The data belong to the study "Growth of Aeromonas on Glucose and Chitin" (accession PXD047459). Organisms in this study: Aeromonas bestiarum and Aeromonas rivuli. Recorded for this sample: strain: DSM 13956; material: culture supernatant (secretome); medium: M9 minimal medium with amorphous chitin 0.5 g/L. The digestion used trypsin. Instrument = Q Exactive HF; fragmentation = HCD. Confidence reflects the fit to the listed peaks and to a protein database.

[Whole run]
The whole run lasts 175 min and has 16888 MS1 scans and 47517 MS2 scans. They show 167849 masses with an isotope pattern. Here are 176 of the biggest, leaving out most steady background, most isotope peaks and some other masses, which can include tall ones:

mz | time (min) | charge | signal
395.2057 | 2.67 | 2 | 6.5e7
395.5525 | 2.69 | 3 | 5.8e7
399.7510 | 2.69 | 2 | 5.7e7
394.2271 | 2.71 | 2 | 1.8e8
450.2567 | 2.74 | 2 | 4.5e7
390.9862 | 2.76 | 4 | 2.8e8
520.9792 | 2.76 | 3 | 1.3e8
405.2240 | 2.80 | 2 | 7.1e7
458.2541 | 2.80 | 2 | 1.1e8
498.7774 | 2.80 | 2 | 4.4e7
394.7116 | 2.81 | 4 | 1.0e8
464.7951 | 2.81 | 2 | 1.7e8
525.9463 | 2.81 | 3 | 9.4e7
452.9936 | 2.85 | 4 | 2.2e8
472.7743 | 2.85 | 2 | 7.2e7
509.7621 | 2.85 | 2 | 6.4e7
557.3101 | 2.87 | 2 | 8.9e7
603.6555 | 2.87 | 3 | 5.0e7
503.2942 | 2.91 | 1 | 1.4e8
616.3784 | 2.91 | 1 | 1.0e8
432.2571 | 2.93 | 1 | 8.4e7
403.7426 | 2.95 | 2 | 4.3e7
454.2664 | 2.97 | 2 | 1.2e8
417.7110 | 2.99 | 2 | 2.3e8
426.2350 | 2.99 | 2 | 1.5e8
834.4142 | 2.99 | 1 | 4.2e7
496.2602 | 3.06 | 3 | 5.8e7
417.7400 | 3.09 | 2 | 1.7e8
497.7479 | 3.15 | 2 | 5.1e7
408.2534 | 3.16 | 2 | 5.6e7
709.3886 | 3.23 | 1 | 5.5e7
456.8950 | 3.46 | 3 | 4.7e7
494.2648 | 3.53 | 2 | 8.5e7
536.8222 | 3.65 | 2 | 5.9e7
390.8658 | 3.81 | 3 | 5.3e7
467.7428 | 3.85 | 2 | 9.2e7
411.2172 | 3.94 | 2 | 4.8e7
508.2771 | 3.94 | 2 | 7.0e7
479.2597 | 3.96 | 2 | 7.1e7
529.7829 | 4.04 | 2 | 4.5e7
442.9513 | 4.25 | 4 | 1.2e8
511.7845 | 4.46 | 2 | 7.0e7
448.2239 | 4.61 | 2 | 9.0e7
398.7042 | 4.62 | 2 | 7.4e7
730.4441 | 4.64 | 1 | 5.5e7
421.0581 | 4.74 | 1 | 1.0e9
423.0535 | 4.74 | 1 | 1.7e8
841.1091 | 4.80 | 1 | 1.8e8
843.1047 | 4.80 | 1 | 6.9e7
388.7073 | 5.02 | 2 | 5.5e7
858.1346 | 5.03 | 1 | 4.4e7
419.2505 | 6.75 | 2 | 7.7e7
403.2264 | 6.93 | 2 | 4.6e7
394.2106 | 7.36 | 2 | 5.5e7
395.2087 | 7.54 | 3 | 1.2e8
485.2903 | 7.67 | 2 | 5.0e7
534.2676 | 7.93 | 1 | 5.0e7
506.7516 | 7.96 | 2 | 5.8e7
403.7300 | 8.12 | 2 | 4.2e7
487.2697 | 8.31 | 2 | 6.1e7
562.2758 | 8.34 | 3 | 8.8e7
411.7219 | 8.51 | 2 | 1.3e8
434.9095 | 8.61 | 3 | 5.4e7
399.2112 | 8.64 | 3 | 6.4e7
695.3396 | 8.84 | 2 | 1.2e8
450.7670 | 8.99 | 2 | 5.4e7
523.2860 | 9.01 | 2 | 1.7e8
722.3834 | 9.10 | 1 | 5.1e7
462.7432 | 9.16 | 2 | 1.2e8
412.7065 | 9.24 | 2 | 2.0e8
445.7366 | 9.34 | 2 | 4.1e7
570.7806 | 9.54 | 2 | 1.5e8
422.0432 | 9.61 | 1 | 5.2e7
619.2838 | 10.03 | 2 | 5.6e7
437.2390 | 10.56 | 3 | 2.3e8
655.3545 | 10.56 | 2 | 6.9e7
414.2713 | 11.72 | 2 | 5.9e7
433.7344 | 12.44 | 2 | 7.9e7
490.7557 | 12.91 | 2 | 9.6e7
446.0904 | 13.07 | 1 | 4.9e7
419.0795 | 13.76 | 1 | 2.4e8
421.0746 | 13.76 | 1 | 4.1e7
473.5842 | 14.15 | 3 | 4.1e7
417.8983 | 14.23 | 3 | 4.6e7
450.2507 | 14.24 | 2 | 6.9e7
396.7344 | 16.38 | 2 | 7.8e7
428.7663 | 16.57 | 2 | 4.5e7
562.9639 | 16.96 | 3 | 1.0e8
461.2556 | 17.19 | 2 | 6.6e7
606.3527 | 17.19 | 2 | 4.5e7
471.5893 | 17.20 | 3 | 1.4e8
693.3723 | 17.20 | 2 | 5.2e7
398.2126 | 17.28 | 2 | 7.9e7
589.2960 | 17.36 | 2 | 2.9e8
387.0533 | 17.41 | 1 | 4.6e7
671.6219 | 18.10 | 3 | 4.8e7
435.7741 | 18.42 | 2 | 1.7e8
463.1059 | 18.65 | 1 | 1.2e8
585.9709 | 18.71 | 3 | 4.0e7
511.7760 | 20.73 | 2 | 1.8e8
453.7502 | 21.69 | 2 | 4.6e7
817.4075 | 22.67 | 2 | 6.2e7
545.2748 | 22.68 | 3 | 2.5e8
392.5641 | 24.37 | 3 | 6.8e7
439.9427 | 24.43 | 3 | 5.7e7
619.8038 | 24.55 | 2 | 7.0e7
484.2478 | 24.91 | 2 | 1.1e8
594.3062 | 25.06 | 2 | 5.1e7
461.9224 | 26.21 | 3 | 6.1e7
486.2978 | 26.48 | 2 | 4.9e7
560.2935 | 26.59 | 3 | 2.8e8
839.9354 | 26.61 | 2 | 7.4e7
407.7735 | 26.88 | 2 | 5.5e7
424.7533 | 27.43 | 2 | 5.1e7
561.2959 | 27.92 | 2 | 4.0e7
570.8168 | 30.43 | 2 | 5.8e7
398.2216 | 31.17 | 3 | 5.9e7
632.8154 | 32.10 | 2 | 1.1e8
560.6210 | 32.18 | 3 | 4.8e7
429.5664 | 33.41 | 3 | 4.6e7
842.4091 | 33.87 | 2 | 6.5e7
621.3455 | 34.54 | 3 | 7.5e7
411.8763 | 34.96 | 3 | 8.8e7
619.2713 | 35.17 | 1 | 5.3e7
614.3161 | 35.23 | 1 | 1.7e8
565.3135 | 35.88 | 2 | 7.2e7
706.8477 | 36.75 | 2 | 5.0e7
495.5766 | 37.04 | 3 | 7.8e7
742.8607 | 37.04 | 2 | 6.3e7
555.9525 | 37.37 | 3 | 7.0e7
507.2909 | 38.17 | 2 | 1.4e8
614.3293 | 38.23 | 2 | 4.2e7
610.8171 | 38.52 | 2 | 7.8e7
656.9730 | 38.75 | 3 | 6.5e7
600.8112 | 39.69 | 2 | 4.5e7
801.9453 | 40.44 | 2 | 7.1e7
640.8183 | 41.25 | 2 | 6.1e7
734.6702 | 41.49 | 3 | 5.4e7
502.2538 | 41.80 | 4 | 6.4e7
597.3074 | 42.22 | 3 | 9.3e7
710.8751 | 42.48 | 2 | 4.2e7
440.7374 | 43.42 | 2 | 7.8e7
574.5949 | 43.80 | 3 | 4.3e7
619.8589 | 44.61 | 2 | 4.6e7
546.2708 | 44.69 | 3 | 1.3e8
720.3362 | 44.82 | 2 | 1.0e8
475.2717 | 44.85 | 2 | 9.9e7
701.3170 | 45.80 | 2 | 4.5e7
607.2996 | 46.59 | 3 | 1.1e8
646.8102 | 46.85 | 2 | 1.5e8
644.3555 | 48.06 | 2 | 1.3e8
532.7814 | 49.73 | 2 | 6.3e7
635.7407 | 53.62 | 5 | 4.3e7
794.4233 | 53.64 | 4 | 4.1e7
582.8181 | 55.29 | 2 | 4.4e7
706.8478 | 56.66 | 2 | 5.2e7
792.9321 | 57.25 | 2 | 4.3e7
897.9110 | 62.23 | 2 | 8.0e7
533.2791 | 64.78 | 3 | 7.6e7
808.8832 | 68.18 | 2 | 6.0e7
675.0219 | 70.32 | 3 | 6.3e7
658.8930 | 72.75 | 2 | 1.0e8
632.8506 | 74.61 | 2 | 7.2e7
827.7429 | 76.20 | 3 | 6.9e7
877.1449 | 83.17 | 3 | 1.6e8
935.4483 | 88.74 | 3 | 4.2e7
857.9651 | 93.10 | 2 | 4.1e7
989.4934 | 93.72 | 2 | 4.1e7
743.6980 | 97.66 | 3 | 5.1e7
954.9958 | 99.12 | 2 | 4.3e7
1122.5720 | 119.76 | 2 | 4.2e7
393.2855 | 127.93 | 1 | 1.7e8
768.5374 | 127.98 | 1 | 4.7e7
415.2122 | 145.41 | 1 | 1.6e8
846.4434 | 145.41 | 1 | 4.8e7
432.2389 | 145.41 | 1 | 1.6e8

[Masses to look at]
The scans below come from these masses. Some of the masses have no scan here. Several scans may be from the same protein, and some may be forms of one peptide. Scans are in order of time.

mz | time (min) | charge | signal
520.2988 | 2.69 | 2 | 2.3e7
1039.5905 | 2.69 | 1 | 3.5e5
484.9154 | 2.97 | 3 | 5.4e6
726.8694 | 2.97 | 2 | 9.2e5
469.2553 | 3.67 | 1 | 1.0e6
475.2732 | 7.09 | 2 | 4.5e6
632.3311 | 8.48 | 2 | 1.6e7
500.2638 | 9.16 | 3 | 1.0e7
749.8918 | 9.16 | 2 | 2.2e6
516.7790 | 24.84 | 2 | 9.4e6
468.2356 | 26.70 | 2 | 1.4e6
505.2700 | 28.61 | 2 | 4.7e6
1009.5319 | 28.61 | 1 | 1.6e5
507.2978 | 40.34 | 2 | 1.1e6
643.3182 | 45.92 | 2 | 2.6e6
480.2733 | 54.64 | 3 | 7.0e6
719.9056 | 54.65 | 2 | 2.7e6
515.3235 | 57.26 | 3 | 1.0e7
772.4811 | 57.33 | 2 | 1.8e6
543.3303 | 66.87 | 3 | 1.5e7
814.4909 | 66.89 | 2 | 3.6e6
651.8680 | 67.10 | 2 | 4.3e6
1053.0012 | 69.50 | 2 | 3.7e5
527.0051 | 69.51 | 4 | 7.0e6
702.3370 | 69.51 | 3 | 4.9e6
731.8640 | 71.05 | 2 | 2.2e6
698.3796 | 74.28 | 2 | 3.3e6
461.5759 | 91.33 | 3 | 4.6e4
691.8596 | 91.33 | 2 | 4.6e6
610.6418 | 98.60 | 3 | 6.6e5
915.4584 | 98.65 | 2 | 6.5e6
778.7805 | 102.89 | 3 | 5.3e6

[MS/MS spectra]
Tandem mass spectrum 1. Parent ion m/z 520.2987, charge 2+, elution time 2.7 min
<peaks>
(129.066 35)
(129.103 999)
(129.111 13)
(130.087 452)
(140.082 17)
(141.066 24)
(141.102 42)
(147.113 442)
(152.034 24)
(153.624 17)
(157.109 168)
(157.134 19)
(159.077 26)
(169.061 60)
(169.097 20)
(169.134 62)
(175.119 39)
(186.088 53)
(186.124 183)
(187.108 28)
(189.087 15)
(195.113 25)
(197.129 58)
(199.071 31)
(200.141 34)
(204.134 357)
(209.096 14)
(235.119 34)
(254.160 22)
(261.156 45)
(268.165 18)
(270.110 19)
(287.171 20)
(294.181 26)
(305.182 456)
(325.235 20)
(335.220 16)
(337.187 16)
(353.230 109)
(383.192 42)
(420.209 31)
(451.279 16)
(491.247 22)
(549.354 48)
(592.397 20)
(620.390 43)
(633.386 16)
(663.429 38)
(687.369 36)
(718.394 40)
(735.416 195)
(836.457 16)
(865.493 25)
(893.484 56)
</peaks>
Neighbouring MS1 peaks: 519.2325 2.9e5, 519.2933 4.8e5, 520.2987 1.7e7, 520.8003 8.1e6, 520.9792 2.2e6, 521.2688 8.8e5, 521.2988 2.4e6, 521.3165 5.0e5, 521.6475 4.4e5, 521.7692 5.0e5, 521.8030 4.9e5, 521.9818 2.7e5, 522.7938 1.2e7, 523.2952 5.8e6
What it could be:
1) RPVPVADTGK (near certain, 99%)
Protein: Aconitate hydratase B (acnB, A0ABT7PZH7, Aeromonas bestiarum)
Fragment matches: 129.10 is y1-H2O+, 305.18 is y3+, 130.09 is y1-NH3+, 147.11 is y1+, 204.13 is y2+, 735.42 is b7+, 186.12 is y2-H2O+, 353.23 is b3+, 169.13 is int. PV-CO, 197.13 is int. PV, 893.48 is b9+, 549.35 is b5+, 620.39 is b6+, 383.19 is int. PVAD, 718.39 is b7-NH3+, 687.37 is y7+, 420.21 is y4+, 187.11 is y2-NH3+, 159.08 is int. TG, 294.18 is int. PVP, 865.49 is a9+, 141.07 is int. TG-H2O, 254.16 is b2+, 491.25 is y5+, 592.40 is a6+, 287.17 is y3-H2O+, 325.24 is a3+, 268.17 is int. PVA, 335.22 is b3-H2O+, 836.46 is b8+, 129.11 is a1+

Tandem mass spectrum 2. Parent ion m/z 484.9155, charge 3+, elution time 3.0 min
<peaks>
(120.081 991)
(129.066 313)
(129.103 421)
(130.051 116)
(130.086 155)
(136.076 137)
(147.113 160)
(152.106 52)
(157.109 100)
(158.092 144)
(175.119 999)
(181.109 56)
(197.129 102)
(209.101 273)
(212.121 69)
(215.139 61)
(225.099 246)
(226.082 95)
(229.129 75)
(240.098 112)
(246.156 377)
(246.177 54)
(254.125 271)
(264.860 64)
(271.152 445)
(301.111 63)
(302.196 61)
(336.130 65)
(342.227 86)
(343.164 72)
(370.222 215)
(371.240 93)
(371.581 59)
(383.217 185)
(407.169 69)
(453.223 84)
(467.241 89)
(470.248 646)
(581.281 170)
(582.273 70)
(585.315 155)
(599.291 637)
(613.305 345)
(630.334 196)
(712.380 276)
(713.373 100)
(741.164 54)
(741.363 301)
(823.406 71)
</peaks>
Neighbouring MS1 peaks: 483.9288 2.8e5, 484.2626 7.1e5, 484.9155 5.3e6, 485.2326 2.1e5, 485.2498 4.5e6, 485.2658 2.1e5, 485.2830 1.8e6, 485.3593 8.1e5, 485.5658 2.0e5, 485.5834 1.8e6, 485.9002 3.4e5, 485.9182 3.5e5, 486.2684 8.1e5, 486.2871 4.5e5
What it could be:
1) NRVNEQLESHAR (near certain, 99%)
Protein: AMP-binding protein (OB959_10930, A0AAW7I2D0, Aeromonas bestiarum)
Fragment matches: 175.12 is y1+, 470.25 is y4+, 599.29 is y5+, 271.15 is b2+, 246.16 is y2+, 613.31 is b5+, 741.36 is b6+, 712.38 is y6+, 254.13 is b2-NH3+, 225.10 is int. SH, 370.22 is b3+, 383.22 is y3+, 581.28 is y5-H2O+, 585.32 is a5+, 158.09 is y1-NH3+, 157.11 is y1-H2O+, 713.37 is a6+, 467.24 is b4-NH3+, 342.23 is a3+, 453.22 is y4-NH3+, 229.13 is y2-NH3+, 343.16 is int. VNE, 823.41 is y7-NH3+

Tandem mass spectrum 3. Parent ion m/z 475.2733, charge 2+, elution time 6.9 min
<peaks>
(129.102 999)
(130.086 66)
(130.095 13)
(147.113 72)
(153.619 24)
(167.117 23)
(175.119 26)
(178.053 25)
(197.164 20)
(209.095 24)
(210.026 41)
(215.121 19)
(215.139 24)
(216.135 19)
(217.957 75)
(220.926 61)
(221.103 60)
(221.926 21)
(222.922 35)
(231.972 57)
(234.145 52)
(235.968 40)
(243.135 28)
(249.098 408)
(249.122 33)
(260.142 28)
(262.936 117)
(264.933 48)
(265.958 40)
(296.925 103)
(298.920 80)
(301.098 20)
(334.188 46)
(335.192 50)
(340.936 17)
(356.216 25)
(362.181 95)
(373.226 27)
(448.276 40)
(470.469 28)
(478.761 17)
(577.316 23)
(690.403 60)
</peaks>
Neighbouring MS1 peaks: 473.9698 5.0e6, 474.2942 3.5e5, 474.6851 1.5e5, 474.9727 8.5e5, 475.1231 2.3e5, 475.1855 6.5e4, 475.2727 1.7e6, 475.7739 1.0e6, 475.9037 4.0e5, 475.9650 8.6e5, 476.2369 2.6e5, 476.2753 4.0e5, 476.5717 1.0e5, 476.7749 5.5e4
What it could be:
1) MKIEITSK (very likely, 90%)
Protein: Ribosome-associated translation inhibitor RaiA (raiA, A0AAP4N036, Aeromonas bestiarum)
Fragment matches: 129.10 is y1-H2O+, 147.11 is y1+, 130.09 is y1-NH3+, 690.40 is y6+, 234.15 is y2+, 335.19 is y3+, 448.28 is y4+, 260.14 is b2+, 373.23 is b3+, 577.32 is y5+, 216.14 is y2-H2O+

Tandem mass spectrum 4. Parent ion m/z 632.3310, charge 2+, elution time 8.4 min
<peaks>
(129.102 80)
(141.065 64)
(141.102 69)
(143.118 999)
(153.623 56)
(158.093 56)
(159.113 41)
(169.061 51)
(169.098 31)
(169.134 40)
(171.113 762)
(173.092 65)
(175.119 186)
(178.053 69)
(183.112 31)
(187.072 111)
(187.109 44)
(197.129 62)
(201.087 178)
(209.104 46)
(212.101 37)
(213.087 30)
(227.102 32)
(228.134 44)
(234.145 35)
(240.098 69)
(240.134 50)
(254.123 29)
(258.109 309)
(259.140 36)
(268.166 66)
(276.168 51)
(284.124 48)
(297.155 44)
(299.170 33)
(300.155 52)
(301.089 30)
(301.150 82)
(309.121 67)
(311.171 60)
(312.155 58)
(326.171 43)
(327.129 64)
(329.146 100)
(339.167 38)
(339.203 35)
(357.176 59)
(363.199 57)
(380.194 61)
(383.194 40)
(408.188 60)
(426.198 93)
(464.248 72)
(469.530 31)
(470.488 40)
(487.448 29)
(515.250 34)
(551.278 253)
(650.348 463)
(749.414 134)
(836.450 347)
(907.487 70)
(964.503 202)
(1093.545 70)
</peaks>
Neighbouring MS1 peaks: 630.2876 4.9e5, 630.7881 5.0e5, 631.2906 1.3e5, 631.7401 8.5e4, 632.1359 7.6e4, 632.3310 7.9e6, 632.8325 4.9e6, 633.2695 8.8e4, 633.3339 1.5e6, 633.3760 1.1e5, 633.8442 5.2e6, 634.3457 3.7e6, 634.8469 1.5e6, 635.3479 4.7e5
What it could be:
1) VAEGASVVSTSTR (near certain, 99%)
Protein: Aconitate hydratase B (acnB, A0ABT7PZH7, Aeromonas bestiarum)
Fragment matches: 143.12 is a2+, 171.11 is b2+, 650.35 is y6+, 836.45 is y8+, 258.11 is int. AEG, 551.28 is y5+, 964.50 is y10+, 175.12 is y1+, 201.09 is int. AE, 749.41 is y7+, 187.07 is int. EG, 329.15 is int. AEGA, 464.25 is y4+, 1093.55 is y11+, 907.49 is y9+, 240.10 is int. AEG-H2O, 173.09 is int. AE-CO, 357.18 is b4+, 363.20 is y3+, 158.09 is y1-NH3+, 300.16 is b3+, 276.17 is y2+, 169.06 is int. EG-H2O, 187.11 is int. SV, 159.11 is int. SV-CO, 339.17 is b4-H2O+, 259.14 is y2-NH3+, 515.25 is b6+, 169.10 is int. SV-H2O

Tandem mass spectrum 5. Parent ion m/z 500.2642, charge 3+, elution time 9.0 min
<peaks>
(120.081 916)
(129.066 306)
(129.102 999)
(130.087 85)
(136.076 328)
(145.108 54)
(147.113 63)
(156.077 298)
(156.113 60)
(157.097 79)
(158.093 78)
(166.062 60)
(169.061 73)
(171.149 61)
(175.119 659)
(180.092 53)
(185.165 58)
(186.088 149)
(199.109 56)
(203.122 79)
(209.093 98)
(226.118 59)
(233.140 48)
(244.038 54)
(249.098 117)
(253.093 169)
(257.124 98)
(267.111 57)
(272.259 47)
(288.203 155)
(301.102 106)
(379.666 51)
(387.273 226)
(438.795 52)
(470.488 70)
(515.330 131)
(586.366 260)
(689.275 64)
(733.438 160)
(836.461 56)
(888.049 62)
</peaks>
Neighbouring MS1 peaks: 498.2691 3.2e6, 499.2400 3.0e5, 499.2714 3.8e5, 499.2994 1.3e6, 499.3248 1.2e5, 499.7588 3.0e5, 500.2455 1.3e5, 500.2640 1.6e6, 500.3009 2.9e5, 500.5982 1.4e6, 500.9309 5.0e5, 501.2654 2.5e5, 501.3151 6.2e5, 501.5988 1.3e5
What it could be:
1) AGQEHDKFAQVLR (near certain, 99%)
Protein: Arginine deiminase (arcA, A0AAP4N1U7, Aeromonas bestiarum)
Fragment matches: 120.08 is immonium F, 175.12 is y1+, 129.07 is b2+, 586.37 is y5+, 387.27 is y3+, 253.09 is int. HD, 733.44 is y6+, 288.20 is y2+, 186.09 is int. GQ, 515.33 is y4+, 249.10 is int. EH-H2O, 257.12 is b3+, 158.09 is y1-NH3+, 267.11 is int. EH

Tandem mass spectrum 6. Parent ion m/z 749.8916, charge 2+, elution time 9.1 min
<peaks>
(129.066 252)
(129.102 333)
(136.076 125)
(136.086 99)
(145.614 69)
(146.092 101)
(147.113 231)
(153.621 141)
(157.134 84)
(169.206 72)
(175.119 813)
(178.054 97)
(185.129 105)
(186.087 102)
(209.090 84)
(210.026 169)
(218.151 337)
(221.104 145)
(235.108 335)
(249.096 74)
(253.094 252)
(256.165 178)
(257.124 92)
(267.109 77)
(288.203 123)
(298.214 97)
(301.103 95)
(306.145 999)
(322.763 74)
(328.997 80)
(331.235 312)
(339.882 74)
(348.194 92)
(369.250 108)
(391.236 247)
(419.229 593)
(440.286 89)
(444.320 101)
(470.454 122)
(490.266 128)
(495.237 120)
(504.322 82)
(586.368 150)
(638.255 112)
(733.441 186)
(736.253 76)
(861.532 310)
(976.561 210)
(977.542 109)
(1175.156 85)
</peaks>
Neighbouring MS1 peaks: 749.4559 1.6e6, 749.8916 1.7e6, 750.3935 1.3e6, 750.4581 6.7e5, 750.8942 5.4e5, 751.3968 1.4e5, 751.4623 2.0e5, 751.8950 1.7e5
Same neutral mass as scan 5, in a different charge state and at about the same time. Recurring here: that scan's b2+, b3+, y1+, y2+, y5+ and y6+.
What it could be:
1) AGQEHDKFAQVLR (near certain, 99%)
Protein: Arginine deiminase (arcA, A0AAP4N1U7, Aeromonas bestiarum)
Fragment matches: 175.12 is y1+, 861.53 is y7+, 129.07 is b2+, 976.56 is y8+, 733.44 is y6+, 586.37 is y5+, 288.20 is y2+, 638.26 is b6+, 257.12 is b3+

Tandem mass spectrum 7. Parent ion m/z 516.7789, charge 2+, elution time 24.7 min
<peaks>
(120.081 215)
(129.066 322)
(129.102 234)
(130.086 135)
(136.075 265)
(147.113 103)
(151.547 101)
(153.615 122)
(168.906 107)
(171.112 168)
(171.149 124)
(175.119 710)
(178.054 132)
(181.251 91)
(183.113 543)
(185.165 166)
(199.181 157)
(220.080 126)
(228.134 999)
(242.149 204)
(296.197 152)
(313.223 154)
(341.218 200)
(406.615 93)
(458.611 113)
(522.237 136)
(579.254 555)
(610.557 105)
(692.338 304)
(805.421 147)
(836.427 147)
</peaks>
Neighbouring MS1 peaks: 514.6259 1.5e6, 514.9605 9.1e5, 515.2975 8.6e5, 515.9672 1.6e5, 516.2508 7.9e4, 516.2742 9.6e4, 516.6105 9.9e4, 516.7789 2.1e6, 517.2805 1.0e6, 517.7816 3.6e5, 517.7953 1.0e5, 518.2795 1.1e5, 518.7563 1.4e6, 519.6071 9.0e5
What it could be:
1) GAVLIGMSER (near certain, 99%)
Protein: Arginine deiminase (arcA, A0AAP4N1U7, Aeromonas bestiarum)
Fragment matches: 228.13 is b3+, 175.12 is y1+, 579.25 is y5+, 129.07 is b2+, 692.34 is y6+, 341.22 is b4+, 171.11 is int. AV, 313.22 is a4+, 805.42 is y7+, 522.24 is y4+

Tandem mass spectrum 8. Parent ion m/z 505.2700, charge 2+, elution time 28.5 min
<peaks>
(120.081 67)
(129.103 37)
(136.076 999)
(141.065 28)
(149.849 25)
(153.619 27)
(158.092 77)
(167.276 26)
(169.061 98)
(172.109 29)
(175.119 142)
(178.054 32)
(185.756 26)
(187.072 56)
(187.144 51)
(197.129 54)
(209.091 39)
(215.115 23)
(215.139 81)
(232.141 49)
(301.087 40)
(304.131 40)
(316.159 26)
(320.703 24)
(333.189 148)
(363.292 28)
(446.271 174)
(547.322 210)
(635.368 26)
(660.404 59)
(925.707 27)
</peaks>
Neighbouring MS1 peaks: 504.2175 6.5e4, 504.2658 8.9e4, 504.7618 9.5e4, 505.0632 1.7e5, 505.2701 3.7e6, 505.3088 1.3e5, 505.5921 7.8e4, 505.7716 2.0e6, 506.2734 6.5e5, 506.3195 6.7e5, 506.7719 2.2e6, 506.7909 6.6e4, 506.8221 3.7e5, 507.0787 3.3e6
What it could be:
1) EGYLTITGR (near certain, 99%)
Protein: AMP-binding protein (OB959_10930, A0AAW7I2D0, Aeromonas bestiarum)
Fragment matches: 136.08 is immonium Y, 547.32 is y5+, 446.27 is y4+, 333.19 is y3+, 175.12 is y1+, 169.06 is b2-H2O+, 215.14 is int. LT, 158.09 is y1-NH3+, 660.40 is y6+, 187.07 is b2+, 197.13 is int. LT-H2O, 187.14 is int. LT-CO, 232.14 is y2+, 316.16 is y3-NH3+, 215.12 is y2-NH3+

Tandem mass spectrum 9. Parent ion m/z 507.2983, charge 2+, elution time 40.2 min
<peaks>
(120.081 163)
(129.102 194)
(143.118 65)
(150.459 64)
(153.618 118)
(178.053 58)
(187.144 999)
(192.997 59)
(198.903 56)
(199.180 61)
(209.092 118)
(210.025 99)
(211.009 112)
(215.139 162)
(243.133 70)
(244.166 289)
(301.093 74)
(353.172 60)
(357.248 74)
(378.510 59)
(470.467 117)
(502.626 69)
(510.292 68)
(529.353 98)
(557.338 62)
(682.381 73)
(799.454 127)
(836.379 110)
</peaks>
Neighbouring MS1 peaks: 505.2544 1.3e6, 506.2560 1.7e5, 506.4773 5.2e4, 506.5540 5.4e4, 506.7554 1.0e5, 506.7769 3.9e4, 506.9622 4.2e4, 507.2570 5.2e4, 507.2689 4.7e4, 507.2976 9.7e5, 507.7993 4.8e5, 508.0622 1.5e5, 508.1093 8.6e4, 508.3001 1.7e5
What it could be:
1) TLLEAELPK (likely, 80%)
2) something else (long shot, 20%)
Protein: Bifunctional polymyxin resistance protein ArnA (arnA, A0ABT7Q3F3, Aeromonas bestiarum), if the peptide is right
Fragment matches: 187.14 is a2+, 244.17 is y2+, 129.10 is y1-H2O+, 215.14 is b2+, 799.45 is y7+, 357.25 is y3+, 243.13 is int. LE, 510.29 is b5-H2O+, 557.34 is y5+

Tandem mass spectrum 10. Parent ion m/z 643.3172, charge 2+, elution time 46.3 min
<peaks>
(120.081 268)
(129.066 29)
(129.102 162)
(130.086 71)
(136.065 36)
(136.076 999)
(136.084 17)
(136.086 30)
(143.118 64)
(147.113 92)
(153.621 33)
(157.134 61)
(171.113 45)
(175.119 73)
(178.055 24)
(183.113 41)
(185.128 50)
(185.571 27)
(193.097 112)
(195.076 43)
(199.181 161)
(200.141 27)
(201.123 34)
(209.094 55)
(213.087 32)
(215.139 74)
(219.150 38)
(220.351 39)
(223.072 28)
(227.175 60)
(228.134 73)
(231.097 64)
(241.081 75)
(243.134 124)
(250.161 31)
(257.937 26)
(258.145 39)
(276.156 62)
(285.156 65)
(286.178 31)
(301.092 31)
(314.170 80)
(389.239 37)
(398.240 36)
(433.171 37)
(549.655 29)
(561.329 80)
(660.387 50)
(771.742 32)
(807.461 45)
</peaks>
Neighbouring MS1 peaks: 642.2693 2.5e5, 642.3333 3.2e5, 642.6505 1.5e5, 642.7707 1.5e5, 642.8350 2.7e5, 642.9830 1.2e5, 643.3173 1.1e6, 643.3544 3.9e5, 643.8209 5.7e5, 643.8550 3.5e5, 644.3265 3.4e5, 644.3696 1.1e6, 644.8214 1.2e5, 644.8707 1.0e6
What it could be:
1) EEGYFVTAIEK (near certain, 99%)
Protein: Arginine deiminase (arcA, A0AAP4N1U7, Aeromonas bestiarum)
Fragment matches: 136.08 is immonium Y, 120.08 is immonium F, 129.10 is y1-H2O+, 243.13 is int. IE, 147.11 is y1+, 314.17 is int. AIE, 561.33 is y5+, 241.08 is b2-H2O+, 215.14 is int. IE-CO, 130.09 is y1-NH3+, 231.10 is a2+, 276.16 is y2+, 157.13 is int. AI-CO, 185.13 is int. AI, 660.39 is y6+, 807.46 is y7+, 183.11 is int. VT-H2O, 258.15 is y2-H2O+, 389.24 is y3+, 201.12 is int. VT, 286.18 is int. TAI

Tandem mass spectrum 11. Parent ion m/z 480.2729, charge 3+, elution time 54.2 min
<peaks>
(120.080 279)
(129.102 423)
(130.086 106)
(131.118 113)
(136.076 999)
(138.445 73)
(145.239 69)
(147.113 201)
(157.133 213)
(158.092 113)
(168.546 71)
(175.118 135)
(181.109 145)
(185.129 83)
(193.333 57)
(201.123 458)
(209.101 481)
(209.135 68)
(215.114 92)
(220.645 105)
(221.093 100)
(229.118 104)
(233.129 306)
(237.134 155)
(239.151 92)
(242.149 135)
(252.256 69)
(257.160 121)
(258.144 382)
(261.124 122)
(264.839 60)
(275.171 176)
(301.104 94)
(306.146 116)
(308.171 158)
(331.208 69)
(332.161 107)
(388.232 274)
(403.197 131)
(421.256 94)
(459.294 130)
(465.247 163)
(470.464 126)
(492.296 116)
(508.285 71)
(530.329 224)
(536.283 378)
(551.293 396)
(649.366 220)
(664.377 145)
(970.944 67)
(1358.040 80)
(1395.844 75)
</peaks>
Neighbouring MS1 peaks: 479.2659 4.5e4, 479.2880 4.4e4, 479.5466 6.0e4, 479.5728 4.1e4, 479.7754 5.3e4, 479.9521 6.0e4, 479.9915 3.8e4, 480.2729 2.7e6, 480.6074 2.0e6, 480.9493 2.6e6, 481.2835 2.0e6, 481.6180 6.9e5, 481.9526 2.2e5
What it could be:
1) DLVHAIPYAAIQK (near certain, 99%)
Protein: Aconitate hydratase B (acnB, A0ABT7PZH7, Aeromonas bestiarum)
Fragment matches: 136.08 is immonium Y, 209.10 is int. HA, 201.12 is a2+, 129.10 is y1-H2O+, 258.14 is y2-NH3+, 536.28 is b5+, 233.13 is b4++, 530.33 is y5+, 649.37 is b6+, 157.13 is int. AI-CO, 147.11 is y1+, 275.17 is y2+, 465.25 is b4+, 308.17 is int. VHA, 237.13 is int. VH, 181.11 is int. HA-CO, 242.15 is int. IQ, 403.20 is int. PYAA, 459.29 is y4+, 261.12 is int. PY, 257.16 is y2-H2O+, 306.15 is int. YAA, 332.16 is int. PYA, 130.09 is y1-NH3+, 229.12 is b2+, 421.26 is int. LVHA, 185.13 is int. AI, 508.29 is a5+

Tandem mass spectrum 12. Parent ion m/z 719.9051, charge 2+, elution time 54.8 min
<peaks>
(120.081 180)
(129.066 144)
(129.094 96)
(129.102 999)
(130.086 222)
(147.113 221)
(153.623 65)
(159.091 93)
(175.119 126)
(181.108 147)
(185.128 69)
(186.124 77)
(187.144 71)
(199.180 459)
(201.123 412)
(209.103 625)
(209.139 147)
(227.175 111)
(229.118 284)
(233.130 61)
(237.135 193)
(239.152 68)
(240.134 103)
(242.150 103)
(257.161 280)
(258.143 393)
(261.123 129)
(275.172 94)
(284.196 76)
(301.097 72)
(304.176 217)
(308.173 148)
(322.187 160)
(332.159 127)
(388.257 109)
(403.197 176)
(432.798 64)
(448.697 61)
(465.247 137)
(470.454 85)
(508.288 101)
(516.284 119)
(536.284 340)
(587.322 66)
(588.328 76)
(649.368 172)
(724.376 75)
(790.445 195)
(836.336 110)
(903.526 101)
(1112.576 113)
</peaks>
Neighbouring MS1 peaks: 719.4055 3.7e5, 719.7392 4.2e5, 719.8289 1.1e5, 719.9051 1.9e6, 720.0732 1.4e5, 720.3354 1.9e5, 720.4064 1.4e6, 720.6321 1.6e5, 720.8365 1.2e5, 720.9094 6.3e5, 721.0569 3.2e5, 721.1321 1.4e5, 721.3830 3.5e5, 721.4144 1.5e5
Same neutral mass as scan 11, in a different charge state. Recurring here: scan 11's b2+, b4+, b5+, b6+, y1+ and y2+.
What it could be:
1) DLVHAIPYAAIQK (near certain, 99%)
Protein: Aconitate hydratase B (acnB, A0ABT7PZH7, Aeromonas bestiarum)
Fragment matches: 129.10 is y1-H2O+, 201.12 is a2+, 258.14 is y2-NH3+, 536.28 is b5+, 229.12 is b2+, 257.16 is y2-H2O+, 130.09 is y1-NH3+, 147.11 is y1+, 790.45 is y7+, 403.20 is int. PYAA, 649.37 is b6+, 322.19 is int. HAI, 308.17 is int. VHA, 465.25 is b4+, 332.16 is int. PYA, 516.28 is int. PYAAI, 388.26 is y3+, 508.29 is a5+, 903.53 is y8+, 275.17 is y2+

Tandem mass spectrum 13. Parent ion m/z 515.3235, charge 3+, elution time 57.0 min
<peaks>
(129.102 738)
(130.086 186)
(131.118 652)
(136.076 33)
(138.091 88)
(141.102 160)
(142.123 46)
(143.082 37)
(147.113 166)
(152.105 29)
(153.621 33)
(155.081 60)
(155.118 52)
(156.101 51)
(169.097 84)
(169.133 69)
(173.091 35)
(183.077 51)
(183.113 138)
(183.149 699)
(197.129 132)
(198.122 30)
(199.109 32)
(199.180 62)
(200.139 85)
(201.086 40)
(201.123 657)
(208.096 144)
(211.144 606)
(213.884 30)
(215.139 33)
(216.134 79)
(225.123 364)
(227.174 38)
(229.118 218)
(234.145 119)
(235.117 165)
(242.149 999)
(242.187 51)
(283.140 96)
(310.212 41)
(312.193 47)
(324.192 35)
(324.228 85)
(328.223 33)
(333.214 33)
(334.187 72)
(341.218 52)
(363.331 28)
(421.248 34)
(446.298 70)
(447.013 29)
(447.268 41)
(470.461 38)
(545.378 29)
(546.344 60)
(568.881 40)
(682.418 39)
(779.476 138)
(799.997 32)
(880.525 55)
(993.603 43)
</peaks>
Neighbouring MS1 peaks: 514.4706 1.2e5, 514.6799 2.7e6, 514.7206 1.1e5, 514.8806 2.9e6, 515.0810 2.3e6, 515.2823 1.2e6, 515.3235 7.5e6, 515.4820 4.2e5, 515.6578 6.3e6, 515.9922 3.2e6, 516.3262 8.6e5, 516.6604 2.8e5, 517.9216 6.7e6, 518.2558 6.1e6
What it could be:
1) LQVPLITPHVIVSK (near certain, 99%)
Protein: Ribosome-associated translation inhibitor RaiA (raiA, A0AAP4N036, Aeromonas bestiarum)
Fragment matches: 242.15 is b2+, 129.10 is y1-H2O+, 225.12 is b2-NH3+, 130.09 is y1-NH3+, 147.11 is y1+, 779.48 is y7+, 234.15 is y2+, 324.23 is int. PLI, 216.13 is y2-H2O+, 334.19 is int. PHV, 446.30 is y4+, 880.53 is y8+, 341.22 is b3+, 312.19 is int. ITP, 993.60 is y9+, 447.27 is int. PHVI, 310.21 is int. VPL, 682.42 is y6+, 324.19 is b3-NH3+, 421.25 is b4-NH3+, 333.21 is y3+, 328.22 is int. LIT, 215.14 is y4-NH3++

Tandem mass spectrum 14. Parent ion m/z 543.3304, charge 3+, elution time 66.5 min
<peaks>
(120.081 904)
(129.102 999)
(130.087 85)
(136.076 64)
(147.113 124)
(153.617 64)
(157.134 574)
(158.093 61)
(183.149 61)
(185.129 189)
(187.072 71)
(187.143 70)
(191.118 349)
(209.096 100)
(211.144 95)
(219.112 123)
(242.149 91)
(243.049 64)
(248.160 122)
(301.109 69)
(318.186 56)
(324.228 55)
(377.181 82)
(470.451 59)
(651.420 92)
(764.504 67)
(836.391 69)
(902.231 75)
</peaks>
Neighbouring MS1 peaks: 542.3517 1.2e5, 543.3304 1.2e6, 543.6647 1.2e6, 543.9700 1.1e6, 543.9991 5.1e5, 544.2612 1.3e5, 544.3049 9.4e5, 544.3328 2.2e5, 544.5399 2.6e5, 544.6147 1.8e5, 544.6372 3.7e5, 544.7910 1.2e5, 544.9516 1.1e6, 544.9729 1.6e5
What it could be:
1) ALGAKPLILADAFVTK (very likely, 90%)
Protein: Glycerol dehydrogenase (OB935_21115, A0AAP4N2W7, Aeromonas bestiarum)
Fragment matches: 129.10 is y1-H2O+, 120.08 is immonium F, 157.13 is a2+, 191.12 is int. AF-CO, 185.13 is b2+, 147.11 is y1+, 219.11 is int. AF, 248.16 is y2+, 211.14 is int. PL, 651.42 is b7+, 242.15 is b3+, 130.09 is y1-NH3+, 187.07 is int. AD, 764.50 is b8+, 183.15 is int. PL-CO, 324.23 is int. PLI

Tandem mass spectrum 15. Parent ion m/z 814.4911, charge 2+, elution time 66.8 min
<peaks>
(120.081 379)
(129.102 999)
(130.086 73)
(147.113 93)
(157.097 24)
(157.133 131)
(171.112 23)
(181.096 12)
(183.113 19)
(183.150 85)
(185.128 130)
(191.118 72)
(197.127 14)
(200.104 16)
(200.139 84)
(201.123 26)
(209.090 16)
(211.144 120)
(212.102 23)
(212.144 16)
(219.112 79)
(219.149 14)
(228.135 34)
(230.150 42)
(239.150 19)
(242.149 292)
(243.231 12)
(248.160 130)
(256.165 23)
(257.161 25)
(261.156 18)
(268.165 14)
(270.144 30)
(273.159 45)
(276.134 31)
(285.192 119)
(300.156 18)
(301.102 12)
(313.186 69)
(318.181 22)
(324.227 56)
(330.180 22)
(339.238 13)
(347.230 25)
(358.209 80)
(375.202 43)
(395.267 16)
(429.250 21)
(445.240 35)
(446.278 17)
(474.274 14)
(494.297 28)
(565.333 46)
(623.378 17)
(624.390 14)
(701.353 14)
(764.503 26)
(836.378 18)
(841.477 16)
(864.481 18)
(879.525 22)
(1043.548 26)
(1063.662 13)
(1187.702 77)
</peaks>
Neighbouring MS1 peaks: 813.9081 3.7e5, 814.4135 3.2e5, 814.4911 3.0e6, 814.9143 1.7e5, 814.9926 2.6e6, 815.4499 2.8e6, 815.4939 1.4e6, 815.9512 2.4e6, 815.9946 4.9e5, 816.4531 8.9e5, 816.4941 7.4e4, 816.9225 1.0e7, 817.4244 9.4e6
Same neutral mass as scan 14, at another charge and at about the same time. The peaks in common include that scan's b2+, b3+, b8+, y1+ and y2+.
What it could be:
1) ALGAKPLILADAFVTK (near certain, 99%)
Protein: Glycerol dehydrogenase (OB935_21115, A0AAP4N2W7, Aeromonas bestiarum)
Fragment matches: 129.10 is y1-H2O+, 120.08 is immonium F, 242.15 is b3+, 157.13 is a2+, 248.16 is y2+, 185.13 is b2+, 285.19 is a4+, 147.11 is y1+, 1187.70 is y11+, 130.09 is y1-NH3+, 313.19 is b4+, 324.23 is int. PLI, 565.33 is y5+, 230.15 is y2-H2O+, 494.30 is y4+, 764.50 is b8+, 347.23 is y3+, 257.16 is int. GAK, 318.18 is int. AFV, 864.48 is y8+, 300.16 is int. LAD, 623.38 is int. PLILAD, 339.24 is int. KPL

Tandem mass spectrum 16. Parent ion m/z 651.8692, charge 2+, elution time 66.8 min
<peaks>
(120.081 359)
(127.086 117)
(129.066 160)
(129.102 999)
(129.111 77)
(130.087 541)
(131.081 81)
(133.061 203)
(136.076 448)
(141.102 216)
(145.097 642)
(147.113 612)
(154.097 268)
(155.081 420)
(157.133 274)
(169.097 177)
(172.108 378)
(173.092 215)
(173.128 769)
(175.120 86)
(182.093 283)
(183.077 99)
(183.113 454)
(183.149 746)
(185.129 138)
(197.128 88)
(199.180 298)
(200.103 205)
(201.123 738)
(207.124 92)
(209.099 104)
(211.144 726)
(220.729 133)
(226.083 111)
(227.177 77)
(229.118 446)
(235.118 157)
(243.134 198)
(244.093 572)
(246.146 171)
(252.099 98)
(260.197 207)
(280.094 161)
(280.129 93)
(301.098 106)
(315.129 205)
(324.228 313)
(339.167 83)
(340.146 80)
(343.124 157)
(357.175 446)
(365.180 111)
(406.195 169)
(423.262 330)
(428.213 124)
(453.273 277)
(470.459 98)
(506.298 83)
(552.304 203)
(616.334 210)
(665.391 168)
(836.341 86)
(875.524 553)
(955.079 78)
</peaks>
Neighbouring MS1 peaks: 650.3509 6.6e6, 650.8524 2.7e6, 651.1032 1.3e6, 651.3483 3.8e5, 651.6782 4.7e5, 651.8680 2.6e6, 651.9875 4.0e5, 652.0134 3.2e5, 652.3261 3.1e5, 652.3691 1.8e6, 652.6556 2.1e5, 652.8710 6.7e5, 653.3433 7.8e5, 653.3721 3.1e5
What it could be:
1) LDQAPIIEYLK (near certain, 99%)
Protein: Aconitate hydratase B (acnB, A0ABT7PZH7, Aeromonas bestiarum)
Fragment matches: 129.10 is y1-H2O+, 201.12 is a2+, 147.11 is y1+, 875.52 is y7+, 130.09 is y1-NH3+, 136.08 is immonium Y, 229.12 is b2+, 357.18 is b3+, 423.26 is y3+, 324.23 is int. PII, 453.27 is int. PIIE, 616.33 is int. PIIEY, 260.20 is y2+, 315.13 is int. DQA, 552.30 is y4+, 406.20 is int. IEY, 665.39 is y5+, 428.21 is b4+, 339.17 is b3-H2O+, 340.15 is b3-NH3+

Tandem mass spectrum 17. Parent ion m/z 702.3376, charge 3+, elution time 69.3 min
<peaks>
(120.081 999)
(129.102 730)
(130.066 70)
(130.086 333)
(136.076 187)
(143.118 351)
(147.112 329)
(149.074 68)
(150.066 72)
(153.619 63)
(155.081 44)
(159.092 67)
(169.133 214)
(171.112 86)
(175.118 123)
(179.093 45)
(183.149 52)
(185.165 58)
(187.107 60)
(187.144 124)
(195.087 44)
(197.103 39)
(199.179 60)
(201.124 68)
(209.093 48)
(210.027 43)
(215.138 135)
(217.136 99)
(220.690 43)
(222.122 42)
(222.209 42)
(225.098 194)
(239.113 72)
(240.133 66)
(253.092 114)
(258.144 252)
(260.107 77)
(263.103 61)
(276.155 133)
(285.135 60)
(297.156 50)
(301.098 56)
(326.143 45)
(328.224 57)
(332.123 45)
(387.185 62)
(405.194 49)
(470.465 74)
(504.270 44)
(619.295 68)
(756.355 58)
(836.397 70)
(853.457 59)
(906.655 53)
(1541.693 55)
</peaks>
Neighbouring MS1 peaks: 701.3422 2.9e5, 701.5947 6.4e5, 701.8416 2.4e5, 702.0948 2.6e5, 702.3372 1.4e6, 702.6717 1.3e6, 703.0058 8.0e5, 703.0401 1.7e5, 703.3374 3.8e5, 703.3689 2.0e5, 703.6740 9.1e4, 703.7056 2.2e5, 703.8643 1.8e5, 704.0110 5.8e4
What it could be:
1) GLSHTLLMFDSFHDVEEK (near certain, 99%)
Protein: Aconitate hydratase B (acnB, A0ABT7PZH7, Aeromonas bestiarum)
Fragment matches: 120.08 is immonium F, 129.10 is y1-H2O+, 143.12 is a2+, 130.09 is y1-NH3+, 147.11 is y1+, 258.14 is b3+, 225.10 is int. SH, 215.14 is int. TL, 276.16 is y2+, 187.14 is int. TL-CO, 253.09 is int. HD, 171.11 is b2+, 239.11 is int. HT, 130.07 is y2-NH3++, 201.12 is int. LS, 619.30 is y5+, 240.13 is b3-H2O+, 387.19 is y3-H2O+, 263.10 is int. FD, 285.14 is int. FH, 853.46 is b8+, 756.36 is y6+, 328.22 is int. TLL, 405.19 is y3+, 326.14 is int. SHT, 504.27 is y4+, 197.10 is int. SH-CO

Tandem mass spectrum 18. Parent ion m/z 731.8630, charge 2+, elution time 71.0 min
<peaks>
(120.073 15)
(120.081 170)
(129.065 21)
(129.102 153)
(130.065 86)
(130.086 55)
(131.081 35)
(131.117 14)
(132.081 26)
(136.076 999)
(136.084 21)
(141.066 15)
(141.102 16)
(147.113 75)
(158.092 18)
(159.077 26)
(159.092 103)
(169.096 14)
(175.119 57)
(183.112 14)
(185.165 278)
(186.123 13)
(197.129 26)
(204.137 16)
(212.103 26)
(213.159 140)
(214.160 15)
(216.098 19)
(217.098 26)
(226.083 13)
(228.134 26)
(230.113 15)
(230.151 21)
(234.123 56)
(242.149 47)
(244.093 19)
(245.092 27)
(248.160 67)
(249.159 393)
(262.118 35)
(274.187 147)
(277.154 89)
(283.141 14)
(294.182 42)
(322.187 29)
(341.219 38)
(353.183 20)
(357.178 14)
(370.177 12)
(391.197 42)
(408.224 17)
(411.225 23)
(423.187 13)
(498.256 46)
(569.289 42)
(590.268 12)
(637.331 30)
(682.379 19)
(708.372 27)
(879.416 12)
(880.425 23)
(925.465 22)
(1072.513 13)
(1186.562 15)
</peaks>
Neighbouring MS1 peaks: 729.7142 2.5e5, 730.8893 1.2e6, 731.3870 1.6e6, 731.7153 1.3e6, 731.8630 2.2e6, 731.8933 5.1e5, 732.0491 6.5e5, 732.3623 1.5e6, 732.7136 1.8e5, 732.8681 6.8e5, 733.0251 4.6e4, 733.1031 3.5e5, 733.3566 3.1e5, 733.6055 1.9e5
What it could be:
1) YLNFNEIASYTK (near certain, 99%)
Protein: Aconitate hydratase B (acnB, A0ABT7PZH7, Aeromonas bestiarum)
Fragment matches: 136.08 is immonium Y, 249.16 is a2+, 120.08 is immonium F, 129.10 is y1-H2O+, 277.15 is b2+, 147.11 is y1+, 248.16 is y2+, 234.12 is int. NF-CO, 130.09 is y1-NH3+, 498.26 is y4+, 569.29 is y5+, 391.20 is b3+, 131.08 is int. AS-CO, 262.12 is int. NF, 159.08 is int. AS, 228.13 is int. LN, 411.23 is y3+, 925.47 is y8+, 230.15 is y2-H2O+, 244.09 is int. NE, 682.38 is y6+, 216.10 is int. NE-CO, 1186.56 is y10+, 141.07 is int. AS-H2O, 357.18 is int. NEI, 226.08 is int. NE-H2O, 1072.51 is y9+, 423.19 is int. ASYT

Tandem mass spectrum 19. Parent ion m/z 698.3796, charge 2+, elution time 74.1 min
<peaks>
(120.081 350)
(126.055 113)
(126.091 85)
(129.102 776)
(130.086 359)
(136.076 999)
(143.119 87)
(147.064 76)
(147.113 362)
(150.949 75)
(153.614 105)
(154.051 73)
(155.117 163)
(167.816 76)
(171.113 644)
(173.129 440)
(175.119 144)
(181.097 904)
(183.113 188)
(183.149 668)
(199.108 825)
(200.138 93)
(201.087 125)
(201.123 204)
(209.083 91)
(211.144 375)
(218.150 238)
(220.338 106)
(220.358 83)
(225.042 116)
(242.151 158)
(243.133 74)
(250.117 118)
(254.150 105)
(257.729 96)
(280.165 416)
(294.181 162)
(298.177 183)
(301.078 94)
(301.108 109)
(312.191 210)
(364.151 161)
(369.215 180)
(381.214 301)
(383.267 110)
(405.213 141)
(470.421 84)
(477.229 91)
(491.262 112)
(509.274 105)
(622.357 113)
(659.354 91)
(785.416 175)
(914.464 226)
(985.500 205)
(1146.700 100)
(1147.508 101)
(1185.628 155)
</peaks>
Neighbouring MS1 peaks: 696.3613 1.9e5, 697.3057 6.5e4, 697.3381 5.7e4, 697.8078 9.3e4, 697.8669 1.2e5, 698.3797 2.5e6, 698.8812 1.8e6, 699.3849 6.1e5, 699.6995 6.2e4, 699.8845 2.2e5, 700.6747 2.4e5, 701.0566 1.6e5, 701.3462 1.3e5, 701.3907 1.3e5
What it could be:
1) IPTVAEYLQYAK (near certain, 99%)
Protein: Aconitate hydratase B (acnB, A0ABT7PZH7, Aeromonas bestiarum)
Fragment matches: 136.08 is immonium Y, 129.10 is y1-H2O+, 183.15 is a2+, 280.17 is int. PTV-H2O, 211.14 is b2+, 147.11 is y1+, 130.09 is y1-NH3+, 381.21 is y3+, 218.15 is y2+, 914.46 is y7+, 312.19 is b3+, 985.50 is y8+, 201.12 is y2-NH3+, 298.18 is int. PTV, 369.22 is int. PTVA, 785.42 is y6+, 294.18 is b3-H2O+, 364.15 is int. AEY, 1185.63 is y10+, 405.21 is int. YLQ, 622.36 is y5+, 491.26 is y4-H2O+, 509.27 is y4+, 200.14 is y2-H2O+

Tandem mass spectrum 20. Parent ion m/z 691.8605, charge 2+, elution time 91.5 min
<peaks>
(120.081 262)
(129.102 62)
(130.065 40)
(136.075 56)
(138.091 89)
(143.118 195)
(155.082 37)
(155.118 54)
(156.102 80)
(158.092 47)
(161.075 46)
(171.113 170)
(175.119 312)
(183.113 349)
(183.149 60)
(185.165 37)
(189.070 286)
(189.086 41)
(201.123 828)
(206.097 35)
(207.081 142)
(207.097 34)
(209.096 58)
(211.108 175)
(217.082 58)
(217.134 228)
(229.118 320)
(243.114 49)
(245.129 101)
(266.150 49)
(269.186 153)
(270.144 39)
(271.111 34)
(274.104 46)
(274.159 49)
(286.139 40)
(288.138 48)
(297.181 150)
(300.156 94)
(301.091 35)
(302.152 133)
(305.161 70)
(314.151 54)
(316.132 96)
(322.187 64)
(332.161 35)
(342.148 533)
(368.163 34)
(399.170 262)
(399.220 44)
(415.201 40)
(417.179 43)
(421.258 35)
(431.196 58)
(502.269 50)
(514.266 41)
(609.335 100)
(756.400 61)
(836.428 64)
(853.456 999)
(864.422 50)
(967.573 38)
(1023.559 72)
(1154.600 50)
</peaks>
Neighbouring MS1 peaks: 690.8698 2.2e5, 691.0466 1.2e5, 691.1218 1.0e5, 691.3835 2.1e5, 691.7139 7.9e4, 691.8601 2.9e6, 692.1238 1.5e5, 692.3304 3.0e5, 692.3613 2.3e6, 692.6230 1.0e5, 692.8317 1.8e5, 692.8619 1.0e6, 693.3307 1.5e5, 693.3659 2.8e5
What it could be:
1) EVMGLPFSTVFR (near certain, 99%)
Protein: Aconitate hydratase B (acnB, A0ABT7PZH7, Aeromonas bestiarum)
Fragment matches: 853.46 is y7+, 201.12 is a2+, 342.15 is b3-H2O+, 229.12 is b2+, 175.12 is y1+, 189.07 is int. MG, 120.08 is immonium F, 399.17 is b4-H2O+, 217.13 is int. PF-CO, 143.12 is int. GL-CO, 211.11 is b2-H2O+, 171.11 is int. GL, 302.15 is int. MGL, 245.13 is int. PF, 609.34 is y5+, 1023.56 is y9+, 305.16 is y2-NH3+, 322.19 is y2+, 836.43 is y7-NH3+, 756.40 is y6+, 1154.60 is y10+, 288.14 is int. VMG, 158.09 is y1-NH3+, 161.08 is int. MG-CO, 417.18 is b4+, 189.09 is int. ST, 421.26 is y3+, 332.16 is a3+

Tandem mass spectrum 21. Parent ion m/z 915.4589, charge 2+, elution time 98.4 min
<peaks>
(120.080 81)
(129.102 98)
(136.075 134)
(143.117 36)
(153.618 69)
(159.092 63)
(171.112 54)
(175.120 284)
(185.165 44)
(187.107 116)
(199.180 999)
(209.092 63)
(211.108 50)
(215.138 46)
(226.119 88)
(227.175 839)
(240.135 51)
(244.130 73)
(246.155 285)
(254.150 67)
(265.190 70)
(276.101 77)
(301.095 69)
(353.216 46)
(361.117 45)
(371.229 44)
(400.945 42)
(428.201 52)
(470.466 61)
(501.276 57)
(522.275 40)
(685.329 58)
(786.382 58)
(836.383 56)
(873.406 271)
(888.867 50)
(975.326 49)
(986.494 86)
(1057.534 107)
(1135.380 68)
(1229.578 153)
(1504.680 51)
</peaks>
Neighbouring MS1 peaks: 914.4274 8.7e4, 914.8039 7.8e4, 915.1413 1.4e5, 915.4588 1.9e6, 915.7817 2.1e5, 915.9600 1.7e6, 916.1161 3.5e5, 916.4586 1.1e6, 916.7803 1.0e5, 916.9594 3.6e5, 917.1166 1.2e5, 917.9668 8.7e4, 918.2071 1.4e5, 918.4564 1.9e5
What it could be:
1) LLVSGMGDALSTYFEAR (near certain, 99%)
Protein: Glycerol dehydrogenase (OB935_21115, A0AAP4N2W7, Aeromonas bestiarum)
Fragment matches: 199.18 is a2+, 227.18 is b2+, 246.16 is y2+, 175.12 is y1+, 873.41 is y7+, 1229.58 is y11+, 136.08 is immonium Y, 187.11 is int. VS, 1057.53 is y9+, 226.12 is int. VSG-H2O, 986.49 is y8+, 120.08 is immonium F, 276.10 is int. SGM, 244.13 is int. VSG, 786.38 is y6+, 685.33 is y5+, 1504.68 is y14+, 361.12 is int. GMGD, 522.28 is y4+

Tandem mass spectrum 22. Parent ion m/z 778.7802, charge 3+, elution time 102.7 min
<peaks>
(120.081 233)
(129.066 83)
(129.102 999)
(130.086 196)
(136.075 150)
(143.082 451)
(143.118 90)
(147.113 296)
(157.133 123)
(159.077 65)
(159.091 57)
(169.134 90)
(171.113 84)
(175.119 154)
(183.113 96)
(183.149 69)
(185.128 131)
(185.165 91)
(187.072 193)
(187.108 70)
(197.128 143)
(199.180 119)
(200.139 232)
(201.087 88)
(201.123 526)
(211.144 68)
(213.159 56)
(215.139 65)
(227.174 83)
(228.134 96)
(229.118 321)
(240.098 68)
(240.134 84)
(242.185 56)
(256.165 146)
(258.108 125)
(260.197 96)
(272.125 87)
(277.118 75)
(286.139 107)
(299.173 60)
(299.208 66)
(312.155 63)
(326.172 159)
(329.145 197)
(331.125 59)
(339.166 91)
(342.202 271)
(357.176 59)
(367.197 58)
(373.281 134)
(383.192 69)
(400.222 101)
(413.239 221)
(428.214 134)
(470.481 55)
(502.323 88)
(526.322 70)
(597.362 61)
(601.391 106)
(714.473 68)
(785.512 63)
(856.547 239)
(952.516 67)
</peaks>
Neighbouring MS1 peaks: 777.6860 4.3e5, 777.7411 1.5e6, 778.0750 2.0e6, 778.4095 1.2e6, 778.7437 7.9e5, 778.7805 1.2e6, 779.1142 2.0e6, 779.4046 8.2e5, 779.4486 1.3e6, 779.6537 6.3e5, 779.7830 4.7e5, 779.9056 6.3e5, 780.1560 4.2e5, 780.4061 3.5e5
What it could be:
1) AAEGVVAKPLDAEQVAALVELLK (likely, 75%)
2) AAEGVVAKPLDAEQVAALVELIK (long shot, 25%)
The I/L forms fit the peaks equally well.
Protein: Aconitate hydratase B (acnB, A0ABT7PZH7, Aeromonas bestiarum)
Fragment matches under the best match: 129.10 is y1-H2O+, 143.08 is b2+, 147.11 is y1+, 342.20 is int. LVE, 856.55 is y8+, 413.24 is int. ALVE, 329.15 is b4+, 130.09 is y1-NH3+, 326.17 is int. PLD, 256.17 is int. GVV, 428.21 is b5+, 373.28 is y3+, 258.11 is int. AEG, 286.14 is int. EGV, 601.39 is y5+, 400.22 is a5+, 260.20 is y2+, 339.17 is int. EQV-H2O, 502.32 is y4+, 272.13 is b3+, 240.10 is int. AEG-H2O, 714.47 is y6+, 299.21 is int. VAK, 785.51 is y7+, 299.17 is int. QVA, 357.18 is int. EQV, 242.19 is y2-H2O+

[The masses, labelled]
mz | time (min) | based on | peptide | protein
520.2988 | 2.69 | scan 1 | RPVPVADTGK | acnB
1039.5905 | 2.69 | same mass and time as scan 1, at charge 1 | RPVPVADTGK | acnB
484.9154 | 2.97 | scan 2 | NRVNEQLESHAR | AMP-binding protein (A0AAW7I2D0)
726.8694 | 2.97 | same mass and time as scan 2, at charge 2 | NRVNEQLESHAR | AMP-binding protein (A0AAW7I2D0)
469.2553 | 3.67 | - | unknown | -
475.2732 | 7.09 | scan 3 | MKIEITSK | raiA
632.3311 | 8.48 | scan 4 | VAEGASVVSTSTR | acnB
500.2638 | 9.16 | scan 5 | AGQEHDKFAQVLR | arcA
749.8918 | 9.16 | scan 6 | AGQEHDKFAQVLR | arcA
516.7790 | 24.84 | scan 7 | GAVLIGMSER | arcA
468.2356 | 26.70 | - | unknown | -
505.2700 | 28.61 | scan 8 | EGYLTITGR | AMP-binding protein (A0AAW7I2D0)
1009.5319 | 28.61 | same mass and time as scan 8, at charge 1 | EGYLTITGR | AMP-binding protein (A0AAW7I2D0)
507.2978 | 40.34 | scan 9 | TLLEAELPK (uncertain) | arnA, if the peptide is right
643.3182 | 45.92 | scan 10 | EEGYFVTAIEK | arcA
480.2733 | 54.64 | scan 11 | DLVHAIPYAAIQK | acnB
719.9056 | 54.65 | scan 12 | DLVHAIPYAAIQK | acnB
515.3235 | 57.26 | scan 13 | LQVPLITPHVIVSK | raiA
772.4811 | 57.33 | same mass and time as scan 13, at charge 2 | LQVPLITPHVIVSK | raiA
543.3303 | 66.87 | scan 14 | ALGAKPLILADAFVTK | Glycerol dehydrogenase (A0AAP4N2W7)
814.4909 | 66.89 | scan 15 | ALGAKPLILADAFVTK | Glycerol dehydrogenase (A0AAP4N2W7)
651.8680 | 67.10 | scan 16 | LDQAPIIEYLK | acnB
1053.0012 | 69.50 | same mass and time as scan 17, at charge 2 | GLSHTLLMFDSFHDVEEK | acnB
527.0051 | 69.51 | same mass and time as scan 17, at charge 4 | GLSHTLLMFDSFHDVEEK | acnB
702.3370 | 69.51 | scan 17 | GLSHTLLMFDSFHDVEEK | acnB
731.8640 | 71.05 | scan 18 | YLNFNEIASYTK | acnB
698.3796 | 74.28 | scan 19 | IPTVAEYLQYAK | acnB
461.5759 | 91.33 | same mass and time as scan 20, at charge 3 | EVMGLPFSTVFR | acnB
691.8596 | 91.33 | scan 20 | EVMGLPFSTVFR | acnB
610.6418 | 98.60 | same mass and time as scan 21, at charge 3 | LLVSGMGDALSTYFEAR | Glycerol dehydrogenase (A0AAP4N2W7)
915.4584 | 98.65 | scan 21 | LLVSGMGDALSTYFEAR | Glycerol dehydrogenase (A0AAP4N2W7)
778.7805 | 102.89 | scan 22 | AAEGVVAKPLDAEQVAALVELLK (I or L uncertain) | acnB

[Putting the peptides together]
- Scans 1, 4, 11, 12, 16, 17, 18, 19, 20 and 22: 9 peptides of Aconitate hydratase B (acnB, A0ABT7PZH7, Aeromonas bestiarum). These scans cover residues 13-35, 118-135, 359-380, 548-560, 611-621, 779-791, 820-831 and 843-854 of its 865 residues.
- Scans 2 and 8: 2 peptides of AMP-binding protein (OB959_10930, A0AAW7I2D0, Aeromonas bestiarum). These scans cover residues 417-425 and 493-504 of its 554 residues.
- Scans 3 and 13: 2 peptides of Ribosome-associated translation inhibitor RaiA (raiA, A0AAP4N036, Aeromonas bestiarum). These scans cover residues 1-8 and 30-43 of its 113 residues.
- Scans 5, 6, 7 and 10: 3 peptides of Arginine deiminase (arcA, A0AAP4N1U7, Aeromonas bestiarum). These scans cover residues 47-59, 226-235 and 311-321 of its 406 residues.
- Scans 14, 15 and 21: 2 peptides of Glycerol dehydrogenase (OB935_21115, A0AAP4N2W7, Aeromonas bestiarum). These scans cover residues 27-42 and 164-180 of its 360 residues.